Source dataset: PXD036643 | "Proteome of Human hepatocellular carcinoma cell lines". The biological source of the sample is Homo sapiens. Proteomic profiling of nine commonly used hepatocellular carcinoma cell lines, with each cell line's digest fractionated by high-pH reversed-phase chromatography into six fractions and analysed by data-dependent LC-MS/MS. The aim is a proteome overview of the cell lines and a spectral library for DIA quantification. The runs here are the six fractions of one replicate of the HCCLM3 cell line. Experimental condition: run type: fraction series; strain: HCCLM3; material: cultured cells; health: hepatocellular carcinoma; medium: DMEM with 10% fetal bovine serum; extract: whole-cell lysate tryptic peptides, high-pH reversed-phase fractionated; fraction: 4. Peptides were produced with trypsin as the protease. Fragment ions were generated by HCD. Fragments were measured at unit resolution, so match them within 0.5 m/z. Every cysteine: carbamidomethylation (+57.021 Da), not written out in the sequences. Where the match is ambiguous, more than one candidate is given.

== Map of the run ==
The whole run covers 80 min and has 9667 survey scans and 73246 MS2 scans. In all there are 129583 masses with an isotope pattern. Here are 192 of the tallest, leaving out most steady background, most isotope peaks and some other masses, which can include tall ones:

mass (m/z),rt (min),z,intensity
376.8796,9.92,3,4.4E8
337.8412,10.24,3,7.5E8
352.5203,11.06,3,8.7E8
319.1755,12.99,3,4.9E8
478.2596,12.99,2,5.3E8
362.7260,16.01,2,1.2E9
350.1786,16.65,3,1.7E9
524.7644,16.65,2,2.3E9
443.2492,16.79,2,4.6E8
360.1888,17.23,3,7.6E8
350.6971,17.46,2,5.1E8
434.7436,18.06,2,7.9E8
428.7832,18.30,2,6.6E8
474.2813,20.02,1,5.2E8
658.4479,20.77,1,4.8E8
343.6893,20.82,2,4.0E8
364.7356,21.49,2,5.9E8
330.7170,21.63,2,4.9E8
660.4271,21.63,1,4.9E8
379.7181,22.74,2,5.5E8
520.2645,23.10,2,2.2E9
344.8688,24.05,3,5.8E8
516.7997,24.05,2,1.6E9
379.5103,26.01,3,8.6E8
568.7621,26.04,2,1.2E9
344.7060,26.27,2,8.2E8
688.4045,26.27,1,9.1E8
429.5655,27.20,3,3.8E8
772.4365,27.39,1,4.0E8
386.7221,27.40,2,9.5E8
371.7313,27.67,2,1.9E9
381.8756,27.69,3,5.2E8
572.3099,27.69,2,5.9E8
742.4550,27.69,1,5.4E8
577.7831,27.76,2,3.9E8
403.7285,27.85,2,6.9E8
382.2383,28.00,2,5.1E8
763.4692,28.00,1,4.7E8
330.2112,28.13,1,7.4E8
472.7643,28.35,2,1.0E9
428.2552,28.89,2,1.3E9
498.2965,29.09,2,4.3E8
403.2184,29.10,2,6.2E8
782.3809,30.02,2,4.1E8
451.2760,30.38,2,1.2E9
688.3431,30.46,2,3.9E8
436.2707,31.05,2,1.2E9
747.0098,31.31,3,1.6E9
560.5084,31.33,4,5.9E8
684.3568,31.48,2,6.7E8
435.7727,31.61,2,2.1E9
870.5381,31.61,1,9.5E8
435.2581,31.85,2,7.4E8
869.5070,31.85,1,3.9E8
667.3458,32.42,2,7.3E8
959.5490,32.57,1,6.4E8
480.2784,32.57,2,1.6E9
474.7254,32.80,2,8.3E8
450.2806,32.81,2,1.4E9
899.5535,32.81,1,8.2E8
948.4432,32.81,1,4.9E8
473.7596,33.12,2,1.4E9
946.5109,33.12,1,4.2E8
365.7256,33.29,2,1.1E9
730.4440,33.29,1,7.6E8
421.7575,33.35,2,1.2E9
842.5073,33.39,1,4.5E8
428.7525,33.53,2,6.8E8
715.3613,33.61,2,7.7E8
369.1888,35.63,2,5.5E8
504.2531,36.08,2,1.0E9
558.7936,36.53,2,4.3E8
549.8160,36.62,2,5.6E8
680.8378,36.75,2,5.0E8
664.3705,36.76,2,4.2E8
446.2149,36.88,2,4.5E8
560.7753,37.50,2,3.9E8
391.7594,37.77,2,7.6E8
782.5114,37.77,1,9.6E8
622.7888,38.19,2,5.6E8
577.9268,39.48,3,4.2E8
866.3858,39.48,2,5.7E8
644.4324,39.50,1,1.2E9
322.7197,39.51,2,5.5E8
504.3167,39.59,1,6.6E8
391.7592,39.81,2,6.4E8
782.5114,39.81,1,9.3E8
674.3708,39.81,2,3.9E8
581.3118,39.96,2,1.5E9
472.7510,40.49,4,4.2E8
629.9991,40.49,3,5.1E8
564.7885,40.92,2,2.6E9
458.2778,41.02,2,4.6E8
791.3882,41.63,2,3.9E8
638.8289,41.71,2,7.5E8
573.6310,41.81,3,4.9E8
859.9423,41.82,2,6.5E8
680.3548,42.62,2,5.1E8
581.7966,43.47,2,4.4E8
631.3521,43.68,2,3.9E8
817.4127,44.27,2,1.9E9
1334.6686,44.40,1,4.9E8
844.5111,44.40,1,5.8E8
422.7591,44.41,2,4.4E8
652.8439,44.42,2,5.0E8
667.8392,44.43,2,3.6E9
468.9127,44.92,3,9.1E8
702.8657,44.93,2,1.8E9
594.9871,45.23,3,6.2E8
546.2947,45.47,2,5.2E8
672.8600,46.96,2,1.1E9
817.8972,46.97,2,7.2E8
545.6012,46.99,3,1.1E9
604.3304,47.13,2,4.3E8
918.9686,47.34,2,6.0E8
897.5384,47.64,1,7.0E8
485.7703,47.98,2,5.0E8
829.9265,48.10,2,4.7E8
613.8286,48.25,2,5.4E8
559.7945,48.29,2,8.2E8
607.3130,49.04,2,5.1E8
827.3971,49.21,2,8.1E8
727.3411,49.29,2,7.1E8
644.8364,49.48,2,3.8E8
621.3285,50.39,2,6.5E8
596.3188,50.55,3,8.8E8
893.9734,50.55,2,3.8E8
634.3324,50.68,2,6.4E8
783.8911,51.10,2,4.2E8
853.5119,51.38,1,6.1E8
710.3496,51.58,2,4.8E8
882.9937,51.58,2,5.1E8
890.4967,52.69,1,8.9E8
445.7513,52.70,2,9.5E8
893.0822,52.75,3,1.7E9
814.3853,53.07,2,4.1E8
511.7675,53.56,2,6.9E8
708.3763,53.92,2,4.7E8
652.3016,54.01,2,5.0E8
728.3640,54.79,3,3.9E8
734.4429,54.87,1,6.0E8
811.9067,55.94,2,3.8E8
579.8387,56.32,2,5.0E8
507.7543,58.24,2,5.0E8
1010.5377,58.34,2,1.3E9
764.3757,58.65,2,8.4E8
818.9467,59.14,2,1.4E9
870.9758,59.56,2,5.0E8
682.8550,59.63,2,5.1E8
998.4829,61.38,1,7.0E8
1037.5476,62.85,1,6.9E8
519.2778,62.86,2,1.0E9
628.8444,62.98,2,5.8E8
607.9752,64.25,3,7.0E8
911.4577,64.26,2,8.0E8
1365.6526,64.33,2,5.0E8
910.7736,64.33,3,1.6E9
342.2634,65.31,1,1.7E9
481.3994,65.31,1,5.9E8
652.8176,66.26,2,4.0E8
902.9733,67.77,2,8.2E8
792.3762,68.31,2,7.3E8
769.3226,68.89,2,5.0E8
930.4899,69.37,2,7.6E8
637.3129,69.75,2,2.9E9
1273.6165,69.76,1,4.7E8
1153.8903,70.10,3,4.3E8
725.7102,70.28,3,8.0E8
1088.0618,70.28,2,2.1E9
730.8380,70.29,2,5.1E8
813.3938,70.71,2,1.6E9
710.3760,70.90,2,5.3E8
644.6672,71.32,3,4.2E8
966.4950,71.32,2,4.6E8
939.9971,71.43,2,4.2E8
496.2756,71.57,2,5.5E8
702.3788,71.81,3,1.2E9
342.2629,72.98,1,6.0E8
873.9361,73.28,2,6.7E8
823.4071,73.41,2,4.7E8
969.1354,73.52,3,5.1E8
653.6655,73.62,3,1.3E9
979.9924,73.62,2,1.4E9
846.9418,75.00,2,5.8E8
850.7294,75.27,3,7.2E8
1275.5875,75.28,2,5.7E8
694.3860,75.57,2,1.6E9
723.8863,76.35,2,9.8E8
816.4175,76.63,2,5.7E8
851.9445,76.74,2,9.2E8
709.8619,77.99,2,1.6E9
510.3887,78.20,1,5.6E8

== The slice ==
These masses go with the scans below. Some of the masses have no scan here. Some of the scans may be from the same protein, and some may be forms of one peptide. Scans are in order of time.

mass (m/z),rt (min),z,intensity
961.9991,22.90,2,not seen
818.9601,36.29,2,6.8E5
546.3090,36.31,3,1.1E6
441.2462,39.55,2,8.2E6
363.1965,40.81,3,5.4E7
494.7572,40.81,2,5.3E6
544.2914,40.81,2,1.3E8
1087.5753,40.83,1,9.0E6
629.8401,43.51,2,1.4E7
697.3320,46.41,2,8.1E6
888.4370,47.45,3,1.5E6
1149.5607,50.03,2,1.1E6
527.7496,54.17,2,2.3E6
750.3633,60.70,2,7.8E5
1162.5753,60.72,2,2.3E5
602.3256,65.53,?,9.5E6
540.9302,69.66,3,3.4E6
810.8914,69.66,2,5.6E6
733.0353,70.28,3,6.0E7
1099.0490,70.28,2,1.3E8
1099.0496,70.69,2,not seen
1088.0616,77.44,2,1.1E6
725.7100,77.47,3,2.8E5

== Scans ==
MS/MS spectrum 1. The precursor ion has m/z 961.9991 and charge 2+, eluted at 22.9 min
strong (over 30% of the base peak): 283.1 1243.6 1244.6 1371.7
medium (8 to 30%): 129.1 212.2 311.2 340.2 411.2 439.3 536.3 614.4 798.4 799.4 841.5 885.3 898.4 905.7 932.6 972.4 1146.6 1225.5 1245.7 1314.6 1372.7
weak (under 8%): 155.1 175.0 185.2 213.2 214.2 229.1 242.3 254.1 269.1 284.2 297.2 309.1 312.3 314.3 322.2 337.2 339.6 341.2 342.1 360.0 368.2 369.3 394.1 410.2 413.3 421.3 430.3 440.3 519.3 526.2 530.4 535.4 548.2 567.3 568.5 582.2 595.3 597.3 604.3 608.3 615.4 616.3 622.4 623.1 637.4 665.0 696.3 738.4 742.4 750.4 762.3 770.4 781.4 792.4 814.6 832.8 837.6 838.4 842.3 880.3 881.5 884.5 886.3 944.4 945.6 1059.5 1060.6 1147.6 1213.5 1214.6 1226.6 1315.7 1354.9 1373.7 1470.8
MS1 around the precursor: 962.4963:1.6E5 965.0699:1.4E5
Peaks accounted for: 1243.6: y13, 1244.6: y13 iso1, 1371.7: y15, 1372.7: y15 iso1, 798.4: y8, 311.2: a3, 841.5: y19 2+, 885.3: y9, 1314.6: y14, 614.4: y6, 1146.6: y12, 905.7: y20 2+, 799.4: y8 iso1, 1225.5: y13-H2O, 972.4: y10, 229.1: y2-NH3, 368.2: a4, 1059.5: y11, 1147.6: y12 iso1, 175.0: y1, 597.3: y6-NH3, 413.3: y4-NH3, 1315.7: y14 iso1, 430.3: y4, 886.3: y9 iso1, 615.4: y6 iso1, 535.4: b6-NH3, 214.2: a2, 322.2: b3-NH3, 1470.8: y16, 242.3: b2, 781.4: y8-NH3
ID: LKPGGVGAPSSSSPSPSPSAR
Certainty: near certain
Protein: Symplekin (SYMPK, Q92797)

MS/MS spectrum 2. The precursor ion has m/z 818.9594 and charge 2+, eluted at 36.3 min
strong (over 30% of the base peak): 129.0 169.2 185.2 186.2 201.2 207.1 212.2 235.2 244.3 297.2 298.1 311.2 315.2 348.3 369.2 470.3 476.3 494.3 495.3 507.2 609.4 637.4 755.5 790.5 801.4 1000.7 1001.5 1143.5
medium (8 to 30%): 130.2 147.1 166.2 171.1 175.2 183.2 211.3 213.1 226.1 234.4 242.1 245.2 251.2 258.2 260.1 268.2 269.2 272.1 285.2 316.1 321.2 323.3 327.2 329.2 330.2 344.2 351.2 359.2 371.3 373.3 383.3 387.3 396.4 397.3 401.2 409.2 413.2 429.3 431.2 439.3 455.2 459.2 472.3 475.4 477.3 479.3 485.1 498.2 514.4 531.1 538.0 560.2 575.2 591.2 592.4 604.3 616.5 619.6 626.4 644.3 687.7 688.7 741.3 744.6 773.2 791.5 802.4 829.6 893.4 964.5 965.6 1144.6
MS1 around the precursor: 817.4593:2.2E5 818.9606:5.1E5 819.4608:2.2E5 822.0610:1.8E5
Peaks accounted for: 494.3: y4, 476.3: y4-H2O, 1000.7: y9, 1001.5: y9 iso1, 369.2: b4-H2O, 637.4: b6, 790.5: y7, 495.3: y4 iso1, 1143.5: b11, 201.2: a2, 604.3: y5-H2O, 387.3: b4, 1144.6: b11 iso1, 242.1: y2-H2O, 260.1: y2, 147.1: y1, 477.3: y4-H2O iso1, 211.3: b2-H2O, 472.3: a5, 359.2: a4
ID: EVSALHPLPAQPHLK
Certainty: near certain
Protein: Probable inactive tRNA-specific adenosine deaminase-like protein 3 (ADAT3, Q96EY9)

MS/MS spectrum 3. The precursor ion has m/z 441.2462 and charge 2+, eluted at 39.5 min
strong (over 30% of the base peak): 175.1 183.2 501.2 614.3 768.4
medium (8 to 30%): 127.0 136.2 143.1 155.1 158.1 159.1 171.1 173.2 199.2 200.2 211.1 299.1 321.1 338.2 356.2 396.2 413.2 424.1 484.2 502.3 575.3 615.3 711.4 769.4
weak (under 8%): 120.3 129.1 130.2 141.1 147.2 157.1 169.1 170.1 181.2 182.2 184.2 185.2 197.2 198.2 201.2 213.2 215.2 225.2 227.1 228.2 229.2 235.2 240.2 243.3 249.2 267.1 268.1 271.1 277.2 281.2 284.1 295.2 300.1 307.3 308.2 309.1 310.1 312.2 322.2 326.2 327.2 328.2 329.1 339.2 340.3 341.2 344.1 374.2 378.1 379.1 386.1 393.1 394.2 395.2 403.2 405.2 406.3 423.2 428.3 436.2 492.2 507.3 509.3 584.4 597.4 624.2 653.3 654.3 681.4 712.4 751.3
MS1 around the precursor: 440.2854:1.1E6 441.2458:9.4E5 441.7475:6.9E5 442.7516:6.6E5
Peaks accounted for: 501.2: y3, 614.3: y4, 768.4: y6, 175.1: y1, 711.4: y5, 356.2: y5 2+, 615.3: y4 iso1, 338.2: y2, 321.1: y2-NH3, 502.3: y3 iso1, 158.1: y1-NH3, 143.1: a2, 171.1: b2, 136.2: imm. Y, 769.4: y6 iso1, 484.2: y3-NH3, 268.1: b3, 712.4: y5 iso1, 240.2: a3, 157.1: y1-H2O
ID: LGPIYYR
Certainty: near certain
Protein: Ras-related protein Rab-21 (RAB21, Q9UL25)

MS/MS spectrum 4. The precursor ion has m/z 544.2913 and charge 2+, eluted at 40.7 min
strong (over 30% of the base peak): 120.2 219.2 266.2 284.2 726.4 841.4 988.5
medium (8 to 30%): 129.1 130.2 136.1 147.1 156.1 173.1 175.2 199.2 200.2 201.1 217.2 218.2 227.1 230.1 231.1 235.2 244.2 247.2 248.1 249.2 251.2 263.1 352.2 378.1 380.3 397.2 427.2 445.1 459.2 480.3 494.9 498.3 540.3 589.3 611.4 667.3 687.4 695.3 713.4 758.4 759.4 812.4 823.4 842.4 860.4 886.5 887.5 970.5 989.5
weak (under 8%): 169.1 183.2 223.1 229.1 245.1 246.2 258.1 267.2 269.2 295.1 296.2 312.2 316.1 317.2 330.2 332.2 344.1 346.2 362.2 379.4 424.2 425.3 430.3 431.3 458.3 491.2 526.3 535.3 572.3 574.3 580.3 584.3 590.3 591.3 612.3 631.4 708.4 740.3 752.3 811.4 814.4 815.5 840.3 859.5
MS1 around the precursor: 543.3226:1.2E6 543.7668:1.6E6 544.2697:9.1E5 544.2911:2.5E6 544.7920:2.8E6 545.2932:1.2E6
Peaks accounted for: 219.2: a2, 841.4: y7, 284.2: y2, 988.5: y8, 120.2: imm. F, 266.2: y2-H2O, 726.4: y6, 611.4: y5, 498.3: y4, 397.2: y3, 147.1: y1, 129.1: y1-H2O, 842.4: y7 iso1, 247.2: b2, 494.9: y8 2+, 823.4: y7-H2O, 970.5: y8-H2O, 989.5: y8 iso1, 480.3: y4-H2O, 459.2: b4-H2O, 590.3: b5, 572.3: b5-H2O, 344.1: b3-H2O, 362.2: b3, 535.3: parent-H2O 2+, 708.4: y6-H2O, 612.3: y5 iso1, 229.1: b2-H2O
ID: VFDDLTLHK
Certainty: near certain
Protein: Keratin, type I cytoskeletal 20 (KRT20, P35900) (or a close relative)

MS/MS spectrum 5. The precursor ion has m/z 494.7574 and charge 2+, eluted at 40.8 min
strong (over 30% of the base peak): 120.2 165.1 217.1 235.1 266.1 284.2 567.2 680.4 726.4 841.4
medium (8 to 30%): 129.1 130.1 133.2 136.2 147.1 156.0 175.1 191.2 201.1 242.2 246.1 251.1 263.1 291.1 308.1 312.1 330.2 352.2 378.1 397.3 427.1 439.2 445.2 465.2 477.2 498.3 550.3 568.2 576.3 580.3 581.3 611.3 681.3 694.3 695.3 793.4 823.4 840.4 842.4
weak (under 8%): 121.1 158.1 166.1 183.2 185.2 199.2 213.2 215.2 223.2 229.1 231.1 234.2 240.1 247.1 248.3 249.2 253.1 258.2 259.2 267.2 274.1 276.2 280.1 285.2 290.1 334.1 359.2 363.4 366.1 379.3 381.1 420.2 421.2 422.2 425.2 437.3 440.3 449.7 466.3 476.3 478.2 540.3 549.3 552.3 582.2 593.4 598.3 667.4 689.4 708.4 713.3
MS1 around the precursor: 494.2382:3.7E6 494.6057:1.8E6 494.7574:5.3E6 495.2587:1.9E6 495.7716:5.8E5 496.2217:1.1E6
Relative to scan 4, this peptide measures about 99.07 Da lighter. The two peak together, so the shorter may have broken off the longer in the ion source. The peaks in common include that scan's y1, y2, y3, y4, y5, y6 and y7. Moved by the same mass: scan 4's b3 to 263.1 (b2 here).
Peaks accounted for: 284.2: y2, 841.4: y7, 235.1: a2, 726.4: y6, 266.1: y2-H2O, 378.1: b3, 263.1: b2, 498.3: y4, 611.3: y5, 397.3: y3, 147.1: y1, 129.1: y1-H2O, 823.4: y7-H2O, 708.4: y6-H2O, 593.4: y5-H2O
ID: FDDLTLHK
Certainty: near certain
Protein: Keratin, type I cytoskeletal 20 (KRT20, P35900) (or a close relative)

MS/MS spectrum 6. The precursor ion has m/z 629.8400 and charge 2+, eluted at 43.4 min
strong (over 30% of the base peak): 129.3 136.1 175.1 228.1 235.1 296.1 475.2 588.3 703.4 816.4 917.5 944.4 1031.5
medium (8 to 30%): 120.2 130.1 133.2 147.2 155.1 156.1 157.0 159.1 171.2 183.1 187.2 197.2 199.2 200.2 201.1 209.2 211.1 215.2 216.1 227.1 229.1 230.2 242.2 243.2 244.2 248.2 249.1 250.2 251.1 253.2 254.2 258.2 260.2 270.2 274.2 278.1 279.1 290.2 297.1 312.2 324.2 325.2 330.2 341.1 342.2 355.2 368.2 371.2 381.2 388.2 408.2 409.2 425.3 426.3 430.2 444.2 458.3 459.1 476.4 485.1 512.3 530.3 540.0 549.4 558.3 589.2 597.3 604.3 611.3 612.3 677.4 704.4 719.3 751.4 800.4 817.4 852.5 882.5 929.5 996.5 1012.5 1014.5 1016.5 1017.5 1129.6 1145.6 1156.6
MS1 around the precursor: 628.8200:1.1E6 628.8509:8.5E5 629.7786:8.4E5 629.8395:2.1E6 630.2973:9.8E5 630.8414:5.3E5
Peaks accounted for: 703.4: y6, 588.3: y5, 816.4: y7, 917.5: y8, 175.1: y1, 1031.5: y9, 228.1: b2, 475.2: y4, 371.2: y3-NH3, 200.2: a2, 211.1: b2-NH3, 388.2: y3, 1145.6: y10, 589.2: y5 iso1, 1014.5: y9-NH3, 342.2: b3, 324.2: b3-H2O, 704.4: y6 iso1, 817.4: y7 iso1, 274.2: y2, 425.3: b4-H2O, 476.4: y4 iso1
ID: LNNTLDLSNVR
Certainty: near certain
Protein: WASH complex subunit 5 (WASHC5, Q12768)

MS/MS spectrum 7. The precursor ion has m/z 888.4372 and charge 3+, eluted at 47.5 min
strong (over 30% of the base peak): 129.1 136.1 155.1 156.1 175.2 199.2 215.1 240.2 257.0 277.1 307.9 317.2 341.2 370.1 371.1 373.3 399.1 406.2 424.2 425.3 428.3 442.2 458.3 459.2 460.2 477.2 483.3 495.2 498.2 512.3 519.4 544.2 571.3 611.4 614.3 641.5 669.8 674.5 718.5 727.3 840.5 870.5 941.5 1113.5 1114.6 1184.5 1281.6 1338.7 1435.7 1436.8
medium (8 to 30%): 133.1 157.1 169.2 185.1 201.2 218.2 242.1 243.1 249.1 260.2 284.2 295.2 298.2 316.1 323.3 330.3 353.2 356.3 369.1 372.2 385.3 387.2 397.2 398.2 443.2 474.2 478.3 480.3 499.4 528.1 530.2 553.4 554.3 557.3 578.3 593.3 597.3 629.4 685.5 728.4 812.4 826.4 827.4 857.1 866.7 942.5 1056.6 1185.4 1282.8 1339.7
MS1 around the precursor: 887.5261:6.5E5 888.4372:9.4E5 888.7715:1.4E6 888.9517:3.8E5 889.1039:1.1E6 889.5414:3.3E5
Peaks accounted for: 941.5: y8, 614.3: y5, 1113.5: y10, 477.2: y4, 641.5: y12 2+, 727.3: y6, 1435.7: y14, 459.2: y4-H2O, 718.5: y14 2+, 1281.6: y12, 442.2: b4, 1184.5: y11, 317.2: y3, 175.2: y1, 1114.6: y10 iso1, 424.2: b4-H2O, 1338.7: y13, 1436.8: y14 iso1, 571.3: b5, 840.5: y7, 669.8: y13 2+, 1056.6: y9, 295.2: b3-H2O, 597.3: y5-NH3, 554.3: b5-NH3, 1339.7: y13 iso1, 478.3: y4 iso1, 812.4: b7, 1185.4: y11 iso1, 1282.8: y12 iso1, 942.5: y8 iso1, 557.3: y10 2+, 185.1: b2, 728.4: y6 iso1
ID: ALKEELQAAGGCPGPAGDTLLHCAAR
Certainty: near certain
Protein: Ankyrin repeat domain-containing protein 16 (ANKRD16, Q6P6B7)

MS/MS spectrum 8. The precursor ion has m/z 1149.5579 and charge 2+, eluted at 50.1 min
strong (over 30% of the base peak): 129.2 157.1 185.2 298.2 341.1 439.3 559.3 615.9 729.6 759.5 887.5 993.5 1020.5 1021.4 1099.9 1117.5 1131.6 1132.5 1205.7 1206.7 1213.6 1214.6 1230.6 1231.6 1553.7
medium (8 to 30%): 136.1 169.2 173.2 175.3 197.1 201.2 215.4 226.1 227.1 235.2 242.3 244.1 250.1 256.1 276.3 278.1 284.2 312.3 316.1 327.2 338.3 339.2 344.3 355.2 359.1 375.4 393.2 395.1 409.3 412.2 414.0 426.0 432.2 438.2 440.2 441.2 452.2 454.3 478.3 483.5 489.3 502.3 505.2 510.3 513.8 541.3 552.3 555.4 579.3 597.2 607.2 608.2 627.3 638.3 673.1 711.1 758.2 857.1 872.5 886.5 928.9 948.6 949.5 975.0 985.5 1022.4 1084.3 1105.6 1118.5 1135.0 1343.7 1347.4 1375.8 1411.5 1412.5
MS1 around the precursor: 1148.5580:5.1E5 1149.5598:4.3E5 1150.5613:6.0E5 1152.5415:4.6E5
Peaks accounted for: none made
ID: unassigned

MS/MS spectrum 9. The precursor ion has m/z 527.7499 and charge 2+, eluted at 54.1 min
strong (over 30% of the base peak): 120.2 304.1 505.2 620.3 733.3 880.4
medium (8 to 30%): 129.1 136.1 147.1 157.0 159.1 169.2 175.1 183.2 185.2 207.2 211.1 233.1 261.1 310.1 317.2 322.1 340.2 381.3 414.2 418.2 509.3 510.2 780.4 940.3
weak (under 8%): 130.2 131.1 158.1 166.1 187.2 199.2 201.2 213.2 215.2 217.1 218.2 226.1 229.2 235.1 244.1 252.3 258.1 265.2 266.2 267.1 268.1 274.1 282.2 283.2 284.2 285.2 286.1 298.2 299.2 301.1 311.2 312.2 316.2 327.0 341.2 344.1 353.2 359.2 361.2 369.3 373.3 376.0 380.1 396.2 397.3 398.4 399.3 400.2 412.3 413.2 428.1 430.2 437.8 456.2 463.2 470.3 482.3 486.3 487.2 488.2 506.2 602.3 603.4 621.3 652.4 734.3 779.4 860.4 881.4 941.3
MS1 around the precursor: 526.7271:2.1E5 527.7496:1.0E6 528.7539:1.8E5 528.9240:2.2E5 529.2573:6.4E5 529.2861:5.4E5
Peaks accounted for: 620.3: y5, 505.2: y4, 733.3: y6, 880.4: y7, 120.2: imm. F, 304.1: b3-H2O, 175.1: y1 or b2, 147.1: a2, 418.2: y3, 159.1: imm. W, 322.1: b3, 157.0: b2-H2O, 621.3: y5 iso1, 506.2: y4 iso1, 881.4: y7 iso1, 361.2: y2, 734.3: y6 iso1, 602.3: y5-H2O
ID: SSFLDSGWR
Certainty: near certain
Protein: Phosphofurin acidic cluster sorting protein 1 (PACS1, Q6VY07)

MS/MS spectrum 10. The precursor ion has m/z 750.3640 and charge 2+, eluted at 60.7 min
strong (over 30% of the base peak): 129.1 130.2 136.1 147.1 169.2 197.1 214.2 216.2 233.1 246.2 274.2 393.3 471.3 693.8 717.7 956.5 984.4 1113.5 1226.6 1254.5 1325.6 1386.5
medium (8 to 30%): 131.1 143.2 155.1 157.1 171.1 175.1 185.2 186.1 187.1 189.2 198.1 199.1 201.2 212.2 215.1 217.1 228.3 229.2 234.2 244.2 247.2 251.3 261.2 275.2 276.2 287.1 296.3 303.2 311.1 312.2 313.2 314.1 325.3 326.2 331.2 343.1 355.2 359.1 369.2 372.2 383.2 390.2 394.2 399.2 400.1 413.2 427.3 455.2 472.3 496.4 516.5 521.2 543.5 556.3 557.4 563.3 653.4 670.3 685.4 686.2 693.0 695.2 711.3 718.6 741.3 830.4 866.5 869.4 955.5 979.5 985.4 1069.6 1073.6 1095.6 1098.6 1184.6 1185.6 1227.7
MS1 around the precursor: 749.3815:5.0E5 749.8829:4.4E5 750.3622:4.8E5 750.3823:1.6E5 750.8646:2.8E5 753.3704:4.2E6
Peaks accounted for: 1226.6: y11, 246.2: y2, 147.1: y1, 129.1: y1-H2O, 1113.5: y10, 693.8: y12 2+, 1386.5: y12, 274.2: b2, 1254.5: b11, 984.4: y9, 653.4: b5, 830.4: y8-NH3, 741.3: parent-H2O 2+, 979.5: b8, 1227.7: y11 iso1, 866.5: b7, 521.2: y5, 369.2: b3-H2O, 390.2: y4, 372.2: y4-H2O, 359.1: a3, 303.2: y3, 985.4: y9 iso1
ID: ICLEDNVLMSGVK, carrying a sodium ion in place of a proton (+21.982 Da) at an undetermined site
Certainty: very likely
Protein: Protein FAM3C (FAM3C, Q92520)

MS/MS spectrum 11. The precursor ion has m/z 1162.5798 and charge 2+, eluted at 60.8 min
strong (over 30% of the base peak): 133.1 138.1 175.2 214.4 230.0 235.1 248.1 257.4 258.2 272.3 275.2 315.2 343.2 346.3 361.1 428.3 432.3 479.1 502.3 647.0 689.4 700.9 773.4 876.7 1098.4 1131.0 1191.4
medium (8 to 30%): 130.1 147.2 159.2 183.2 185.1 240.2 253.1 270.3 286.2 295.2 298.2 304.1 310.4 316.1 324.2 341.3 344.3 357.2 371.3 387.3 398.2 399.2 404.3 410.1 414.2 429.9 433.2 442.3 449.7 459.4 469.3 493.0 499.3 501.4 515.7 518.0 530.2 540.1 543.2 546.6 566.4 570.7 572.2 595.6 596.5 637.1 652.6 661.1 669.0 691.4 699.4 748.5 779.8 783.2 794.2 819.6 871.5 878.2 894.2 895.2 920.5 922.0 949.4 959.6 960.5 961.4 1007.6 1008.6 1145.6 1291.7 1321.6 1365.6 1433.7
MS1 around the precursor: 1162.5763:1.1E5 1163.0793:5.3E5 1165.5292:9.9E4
Peaks accounted for: 361.1: b3, 432.3: b4, 343.2: b3-H2O, 248.1: b2, 773.4: y7, 230.0: b2-H2O, 346.3: y3, 133.1: a1, 275.2: y2, 404.3: a4, 459.4: y4, 147.2: y1, 442.3: y4-NH3, 433.2: b4 iso1, 414.2: b4-H2O, 130.1: y1-NH3, 699.4: y6-NH3
ID: CSLALPHDESVTQLGQELAQK
Certainty: near certain
Protein: Zinc finger CCCH domain-containing protein 7B (ZC3H7B, Q9UGR2)

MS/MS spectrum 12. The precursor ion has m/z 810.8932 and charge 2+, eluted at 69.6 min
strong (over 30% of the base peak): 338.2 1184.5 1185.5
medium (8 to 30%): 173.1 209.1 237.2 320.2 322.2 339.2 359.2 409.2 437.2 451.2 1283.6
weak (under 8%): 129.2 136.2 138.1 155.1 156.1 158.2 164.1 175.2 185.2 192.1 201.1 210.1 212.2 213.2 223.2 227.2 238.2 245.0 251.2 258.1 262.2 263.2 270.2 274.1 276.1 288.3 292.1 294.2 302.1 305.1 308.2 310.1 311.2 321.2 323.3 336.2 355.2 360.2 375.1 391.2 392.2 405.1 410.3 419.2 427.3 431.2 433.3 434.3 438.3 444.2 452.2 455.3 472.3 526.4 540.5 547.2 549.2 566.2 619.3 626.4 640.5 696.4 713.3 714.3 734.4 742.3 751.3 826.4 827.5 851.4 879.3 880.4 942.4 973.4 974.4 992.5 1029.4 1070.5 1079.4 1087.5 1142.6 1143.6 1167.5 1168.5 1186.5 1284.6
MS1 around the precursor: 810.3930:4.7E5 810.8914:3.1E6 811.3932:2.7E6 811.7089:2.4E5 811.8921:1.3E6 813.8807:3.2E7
Peaks accounted for: 338.2: b3, 1184.5: y9, 1185.5: y9 iso1, 320.2: b3-H2O, 451.2: y3, 173.1: a2, 322.2: y2, 437.2: b4, 409.2: a4, 1283.6: y10, 175.2: y1, 201.1: b2, 1284.6: y10 iso1, 1167.5: y9-NH3, 1142.6: a10, 713.3: y5, 1087.5: y8, 1168.5: y9-NH3 iso1, 452.2: y3 iso1, 566.2: y4, 419.2: b4-H2O, 973.4: y7, 826.4: y6, 438.3: b4 iso1, 434.3: y3-NH3, 1070.5: y8-NH3, 310.1: a3, 549.2: y4-NH3, 158.2: y1-NH3, 714.3: y5 iso1, 974.4: y7 iso1
ID: EAHVPNFIFDEFR
Certainty: near certain
Protein: WASH complex subunit 5 (WASHC5, Q12768)

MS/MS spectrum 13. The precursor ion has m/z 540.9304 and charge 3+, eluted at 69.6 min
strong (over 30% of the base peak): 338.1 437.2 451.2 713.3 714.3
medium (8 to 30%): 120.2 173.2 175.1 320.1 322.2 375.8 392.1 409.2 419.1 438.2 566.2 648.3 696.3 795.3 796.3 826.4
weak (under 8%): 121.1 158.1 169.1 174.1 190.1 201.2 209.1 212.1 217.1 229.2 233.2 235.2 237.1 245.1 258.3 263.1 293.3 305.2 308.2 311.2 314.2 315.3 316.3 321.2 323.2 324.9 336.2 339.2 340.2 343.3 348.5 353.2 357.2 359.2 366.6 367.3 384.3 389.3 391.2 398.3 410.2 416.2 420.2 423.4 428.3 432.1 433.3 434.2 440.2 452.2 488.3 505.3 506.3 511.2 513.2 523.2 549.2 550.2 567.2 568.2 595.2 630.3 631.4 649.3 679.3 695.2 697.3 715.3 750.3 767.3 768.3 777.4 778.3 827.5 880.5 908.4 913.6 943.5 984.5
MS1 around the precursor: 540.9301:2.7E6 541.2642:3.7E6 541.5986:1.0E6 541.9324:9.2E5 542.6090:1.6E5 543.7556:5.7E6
The same neutral mass as scan 12, at another charge and at about the same time. The peaks in common include scan 12's b3, b4, y1, y2, y3, y4, y5 and y6.
Peaks accounted for: 713.3: y5, 437.2: b4, 338.1: b3, 714.3: y5 iso1, 451.2: y3, 322.2: y2, 566.2: y4, 795.3: b7, 120.2: imm. F, 648.3: b6, 419.1: b4-H2O, 826.4: y6, 175.1: y1, 796.3: b7 iso1, 438.2: b4 iso1, 320.1: b3-H2O, 409.2: a4, 696.3: y5-NH3, 305.2: y2-NH3, 452.2: y3 iso1, 567.2: y4 iso1, 649.3: b6 iso1, 827.5: y6 iso1, 420.2: b4-H2O iso1, 697.3: y5-NH3 iso1, 777.4: b7-H2O, 549.2: y4-NH3
ID: EAHVPNFIFDEFR
Certainty: near certain
Protein: WASH complex subunit 5 (WASHC5, Q12768)

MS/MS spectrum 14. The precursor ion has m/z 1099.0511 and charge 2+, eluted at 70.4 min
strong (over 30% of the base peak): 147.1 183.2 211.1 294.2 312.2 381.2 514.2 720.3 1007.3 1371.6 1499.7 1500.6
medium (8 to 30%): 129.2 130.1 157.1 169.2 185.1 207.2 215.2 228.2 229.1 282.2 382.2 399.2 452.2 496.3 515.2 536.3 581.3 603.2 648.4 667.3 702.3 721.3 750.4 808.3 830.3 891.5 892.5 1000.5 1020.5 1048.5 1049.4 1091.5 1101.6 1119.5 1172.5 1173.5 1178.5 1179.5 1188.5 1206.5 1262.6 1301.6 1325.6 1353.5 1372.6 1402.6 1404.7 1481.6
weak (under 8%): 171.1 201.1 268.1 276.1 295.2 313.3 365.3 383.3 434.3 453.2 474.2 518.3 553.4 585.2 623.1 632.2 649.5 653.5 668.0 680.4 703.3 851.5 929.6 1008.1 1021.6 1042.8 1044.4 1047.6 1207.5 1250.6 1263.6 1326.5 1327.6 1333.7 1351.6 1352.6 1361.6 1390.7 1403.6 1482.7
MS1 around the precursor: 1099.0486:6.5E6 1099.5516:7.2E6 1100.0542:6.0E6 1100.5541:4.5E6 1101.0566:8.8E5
Peaks accounted for: 1499.7: y15, 294.2: y2, 1500.6: y15 iso1, 381.2: y3, 1007.3: y20 2+, 147.1: y1, 452.2: y4, 282.2: b3, 496.3: b5, 129.2: y1-H2O, 1172.5: y12, 830.3: y8, 750.4: y15 2+, 157.1: a2, 185.1: b2, 1173.5: y12 iso1, 702.3: y6, 1101.6: y11, 1301.6: y13, 603.2: y5, 1000.5: y10, 382.2: y3 iso1, 1402.6: y14, 851.5: y17 2+, 453.2: y4 iso1, 585.2: y5-H2O, 1403.6: y14 iso1, 680.4: b7-H2O, 929.6: y9, 434.3: y4-H2O, 276.1: y2-H2O, 1250.6: b13-H2O
ID: LAPITSDPTEATAVGAVEASFK plus a sodium ion in place of a proton (+21.982 Da), site not determined
Certainty: very likely
Protein: Pyruvate kinase PKM (PKM, P14618)

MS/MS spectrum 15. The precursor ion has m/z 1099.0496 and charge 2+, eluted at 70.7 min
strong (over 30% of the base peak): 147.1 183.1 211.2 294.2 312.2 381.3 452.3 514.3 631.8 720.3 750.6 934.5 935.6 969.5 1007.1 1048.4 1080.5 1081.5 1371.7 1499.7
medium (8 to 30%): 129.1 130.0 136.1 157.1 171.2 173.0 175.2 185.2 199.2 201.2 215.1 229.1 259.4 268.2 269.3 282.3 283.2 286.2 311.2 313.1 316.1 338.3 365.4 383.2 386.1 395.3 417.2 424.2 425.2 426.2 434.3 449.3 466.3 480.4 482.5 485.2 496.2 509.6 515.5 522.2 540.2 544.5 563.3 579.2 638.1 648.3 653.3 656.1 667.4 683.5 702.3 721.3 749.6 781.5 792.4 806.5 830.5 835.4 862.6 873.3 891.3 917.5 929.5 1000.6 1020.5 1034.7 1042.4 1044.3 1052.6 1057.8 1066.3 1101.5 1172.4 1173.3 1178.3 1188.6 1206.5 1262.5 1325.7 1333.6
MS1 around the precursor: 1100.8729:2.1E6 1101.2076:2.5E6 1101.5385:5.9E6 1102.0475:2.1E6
The same precursor as scan 14 and at about the same time. The peaks in common include that scan's y8, y9, y10, y11, y12, y15, y15 2+ and y20 2+.
Peaks accounted for: 1499.7: y15, 294.2: y2, 381.3: y3, 1007.1: y20 2+, 147.1: y1, 452.3: y4, 750.6: y15 2+, 496.2: b5, 1172.4: y12, 282.3: b3, 129.1: y1-H2O, 702.3: y6, 929.5: y9, 1173.3: y12 iso1, 185.2: b2, 830.5: y8, 1101.5: y11, 434.3: y4-H2O, 157.1: a2, 395.3: b4, 1000.6: y10
ID: LAPITSDPTEATAVGAVEASFK with a sodium ion in place of a proton (+21.982 Da); the site is not settled
Certainty: very likely
Protein: Pyruvate kinase PKM (PKM, P14618)

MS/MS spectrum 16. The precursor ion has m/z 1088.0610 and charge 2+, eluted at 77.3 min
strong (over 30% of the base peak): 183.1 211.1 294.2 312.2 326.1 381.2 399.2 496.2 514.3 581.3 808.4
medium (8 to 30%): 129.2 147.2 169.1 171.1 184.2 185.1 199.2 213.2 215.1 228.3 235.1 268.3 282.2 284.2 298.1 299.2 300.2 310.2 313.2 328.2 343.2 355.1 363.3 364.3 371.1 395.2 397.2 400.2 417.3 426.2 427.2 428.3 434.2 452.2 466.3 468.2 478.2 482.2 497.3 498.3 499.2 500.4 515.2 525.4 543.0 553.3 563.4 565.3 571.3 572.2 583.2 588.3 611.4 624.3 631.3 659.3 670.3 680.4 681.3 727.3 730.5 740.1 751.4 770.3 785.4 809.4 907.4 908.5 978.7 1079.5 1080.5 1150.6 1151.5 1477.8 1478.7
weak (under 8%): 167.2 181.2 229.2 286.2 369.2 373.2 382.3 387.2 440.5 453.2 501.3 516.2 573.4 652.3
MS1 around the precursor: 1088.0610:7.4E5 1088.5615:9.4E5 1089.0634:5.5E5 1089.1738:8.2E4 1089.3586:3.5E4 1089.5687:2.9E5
Compared with scan 15, this peptide measures about 21.98 Da lighter. Shared peaks include scan 15's b2, b3, b4, b5, y1, y2, y3 and y4. Moved by the same mass: that scan's y8 to 808.4, y9 to 907.4, y12 to 1150.6, y15 to 1477.8.
Peaks accounted for: 294.2: y2, 808.4: y8, 496.2: b5, 581.3: y5, 381.2: y3, 907.4: y9, 452.2: y4, 282.2: b3, 1477.8: y15, 680.4: y6 or b7-H2O, 185.1: b2, 1150.6: y12, 809.4: y8 iso1, 908.5: y9 iso1, 1478.7: y15 iso1, 751.4: y7, 147.2: y1, 129.2: y1-H2O, 1151.5: y12 iso1, 478.2: b5-H2O, 565.3: b6-H2O, 583.2: b6, 468.2: a5, 497.3: b5 iso1, 395.2: b4, 382.3: y3 iso1, 167.2: b2-H2O, 453.2: y4 iso1
ID: LAPITSDPTEATAVGAVEASFK
Certainty: near certain
Protein: Pyruvate kinase PKM (PKM, P14618)

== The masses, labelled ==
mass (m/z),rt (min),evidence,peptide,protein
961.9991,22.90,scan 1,LKPGGVGAPSSSSPSPSPSAR,SYMPK
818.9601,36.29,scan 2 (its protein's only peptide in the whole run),EVSALHPLPAQPHLK,ADAT3 (rests on one peptide)
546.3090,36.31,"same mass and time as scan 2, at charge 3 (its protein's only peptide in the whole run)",EVSALHPLPAQPHLK,ADAT3 (rests on one peptide)
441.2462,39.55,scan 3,LGPIYYR,RAB21
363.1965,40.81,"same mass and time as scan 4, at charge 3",VFDDLTLHK,KRT20 (or a close relative)
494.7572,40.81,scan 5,FDDLTLHK,KRT20 (or a close relative)
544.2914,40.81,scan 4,VFDDLTLHK,KRT20 (or a close relative)
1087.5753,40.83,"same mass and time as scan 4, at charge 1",VFDDLTLHK,KRT20 (or a close relative)
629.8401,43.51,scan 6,LNNTLDLSNVR,WASHC5
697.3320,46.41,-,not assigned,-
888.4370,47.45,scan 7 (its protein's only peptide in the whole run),ALKEELQAAGGCPGPAGDTLLHCAAR,ANKRD16 (rests on one peptide)
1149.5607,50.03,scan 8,not assigned,-
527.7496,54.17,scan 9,SSFLDSGWR,PACS1
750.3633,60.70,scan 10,"ICLEDNVLMSGVK plus a sodium ion in place of a proton (+21.982 Da), site not determined",FAM3C
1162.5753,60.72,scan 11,CSLALPHDESVTQLGQELAQK,ZC3H7B
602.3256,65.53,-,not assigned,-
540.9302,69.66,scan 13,EAHVPNFIFDEFR,WASHC5
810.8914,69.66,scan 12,EAHVPNFIFDEFR,WASHC5
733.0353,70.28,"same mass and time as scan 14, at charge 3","LAPITSDPTEATAVGAVEASFK, carrying a sodium ion in place of a proton (+21.982 Da) at an undetermined site",PKM
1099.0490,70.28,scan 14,LAPITSDPTEATAVGAVEASFK + a sodium ion in place of a proton (+21.982 Da) (site open),PKM
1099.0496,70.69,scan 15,"LAPITSDPTEATAVGAVEASFK plus a sodium ion in place of a proton (+21.982 Da), site not determined",PKM
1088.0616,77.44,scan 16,LAPITSDPTEATAVGAVEASFK,PKM
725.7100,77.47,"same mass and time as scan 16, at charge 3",LAPITSDPTEATAVGAVEASFK,PKM

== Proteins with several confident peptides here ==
- Scans 4 and 5: 2 peptides of Keratin, type I cytoskeletal 20 (KRT20, P35900). These scans cover residues 179-187 of its 424 residues.
- Scans 6, 12 and 13: 2 peptides of WASH complex subunit 5 (WASHC5, Q12768). These scans cover residues 314-324 and 1144-1156 of its 1159 residues.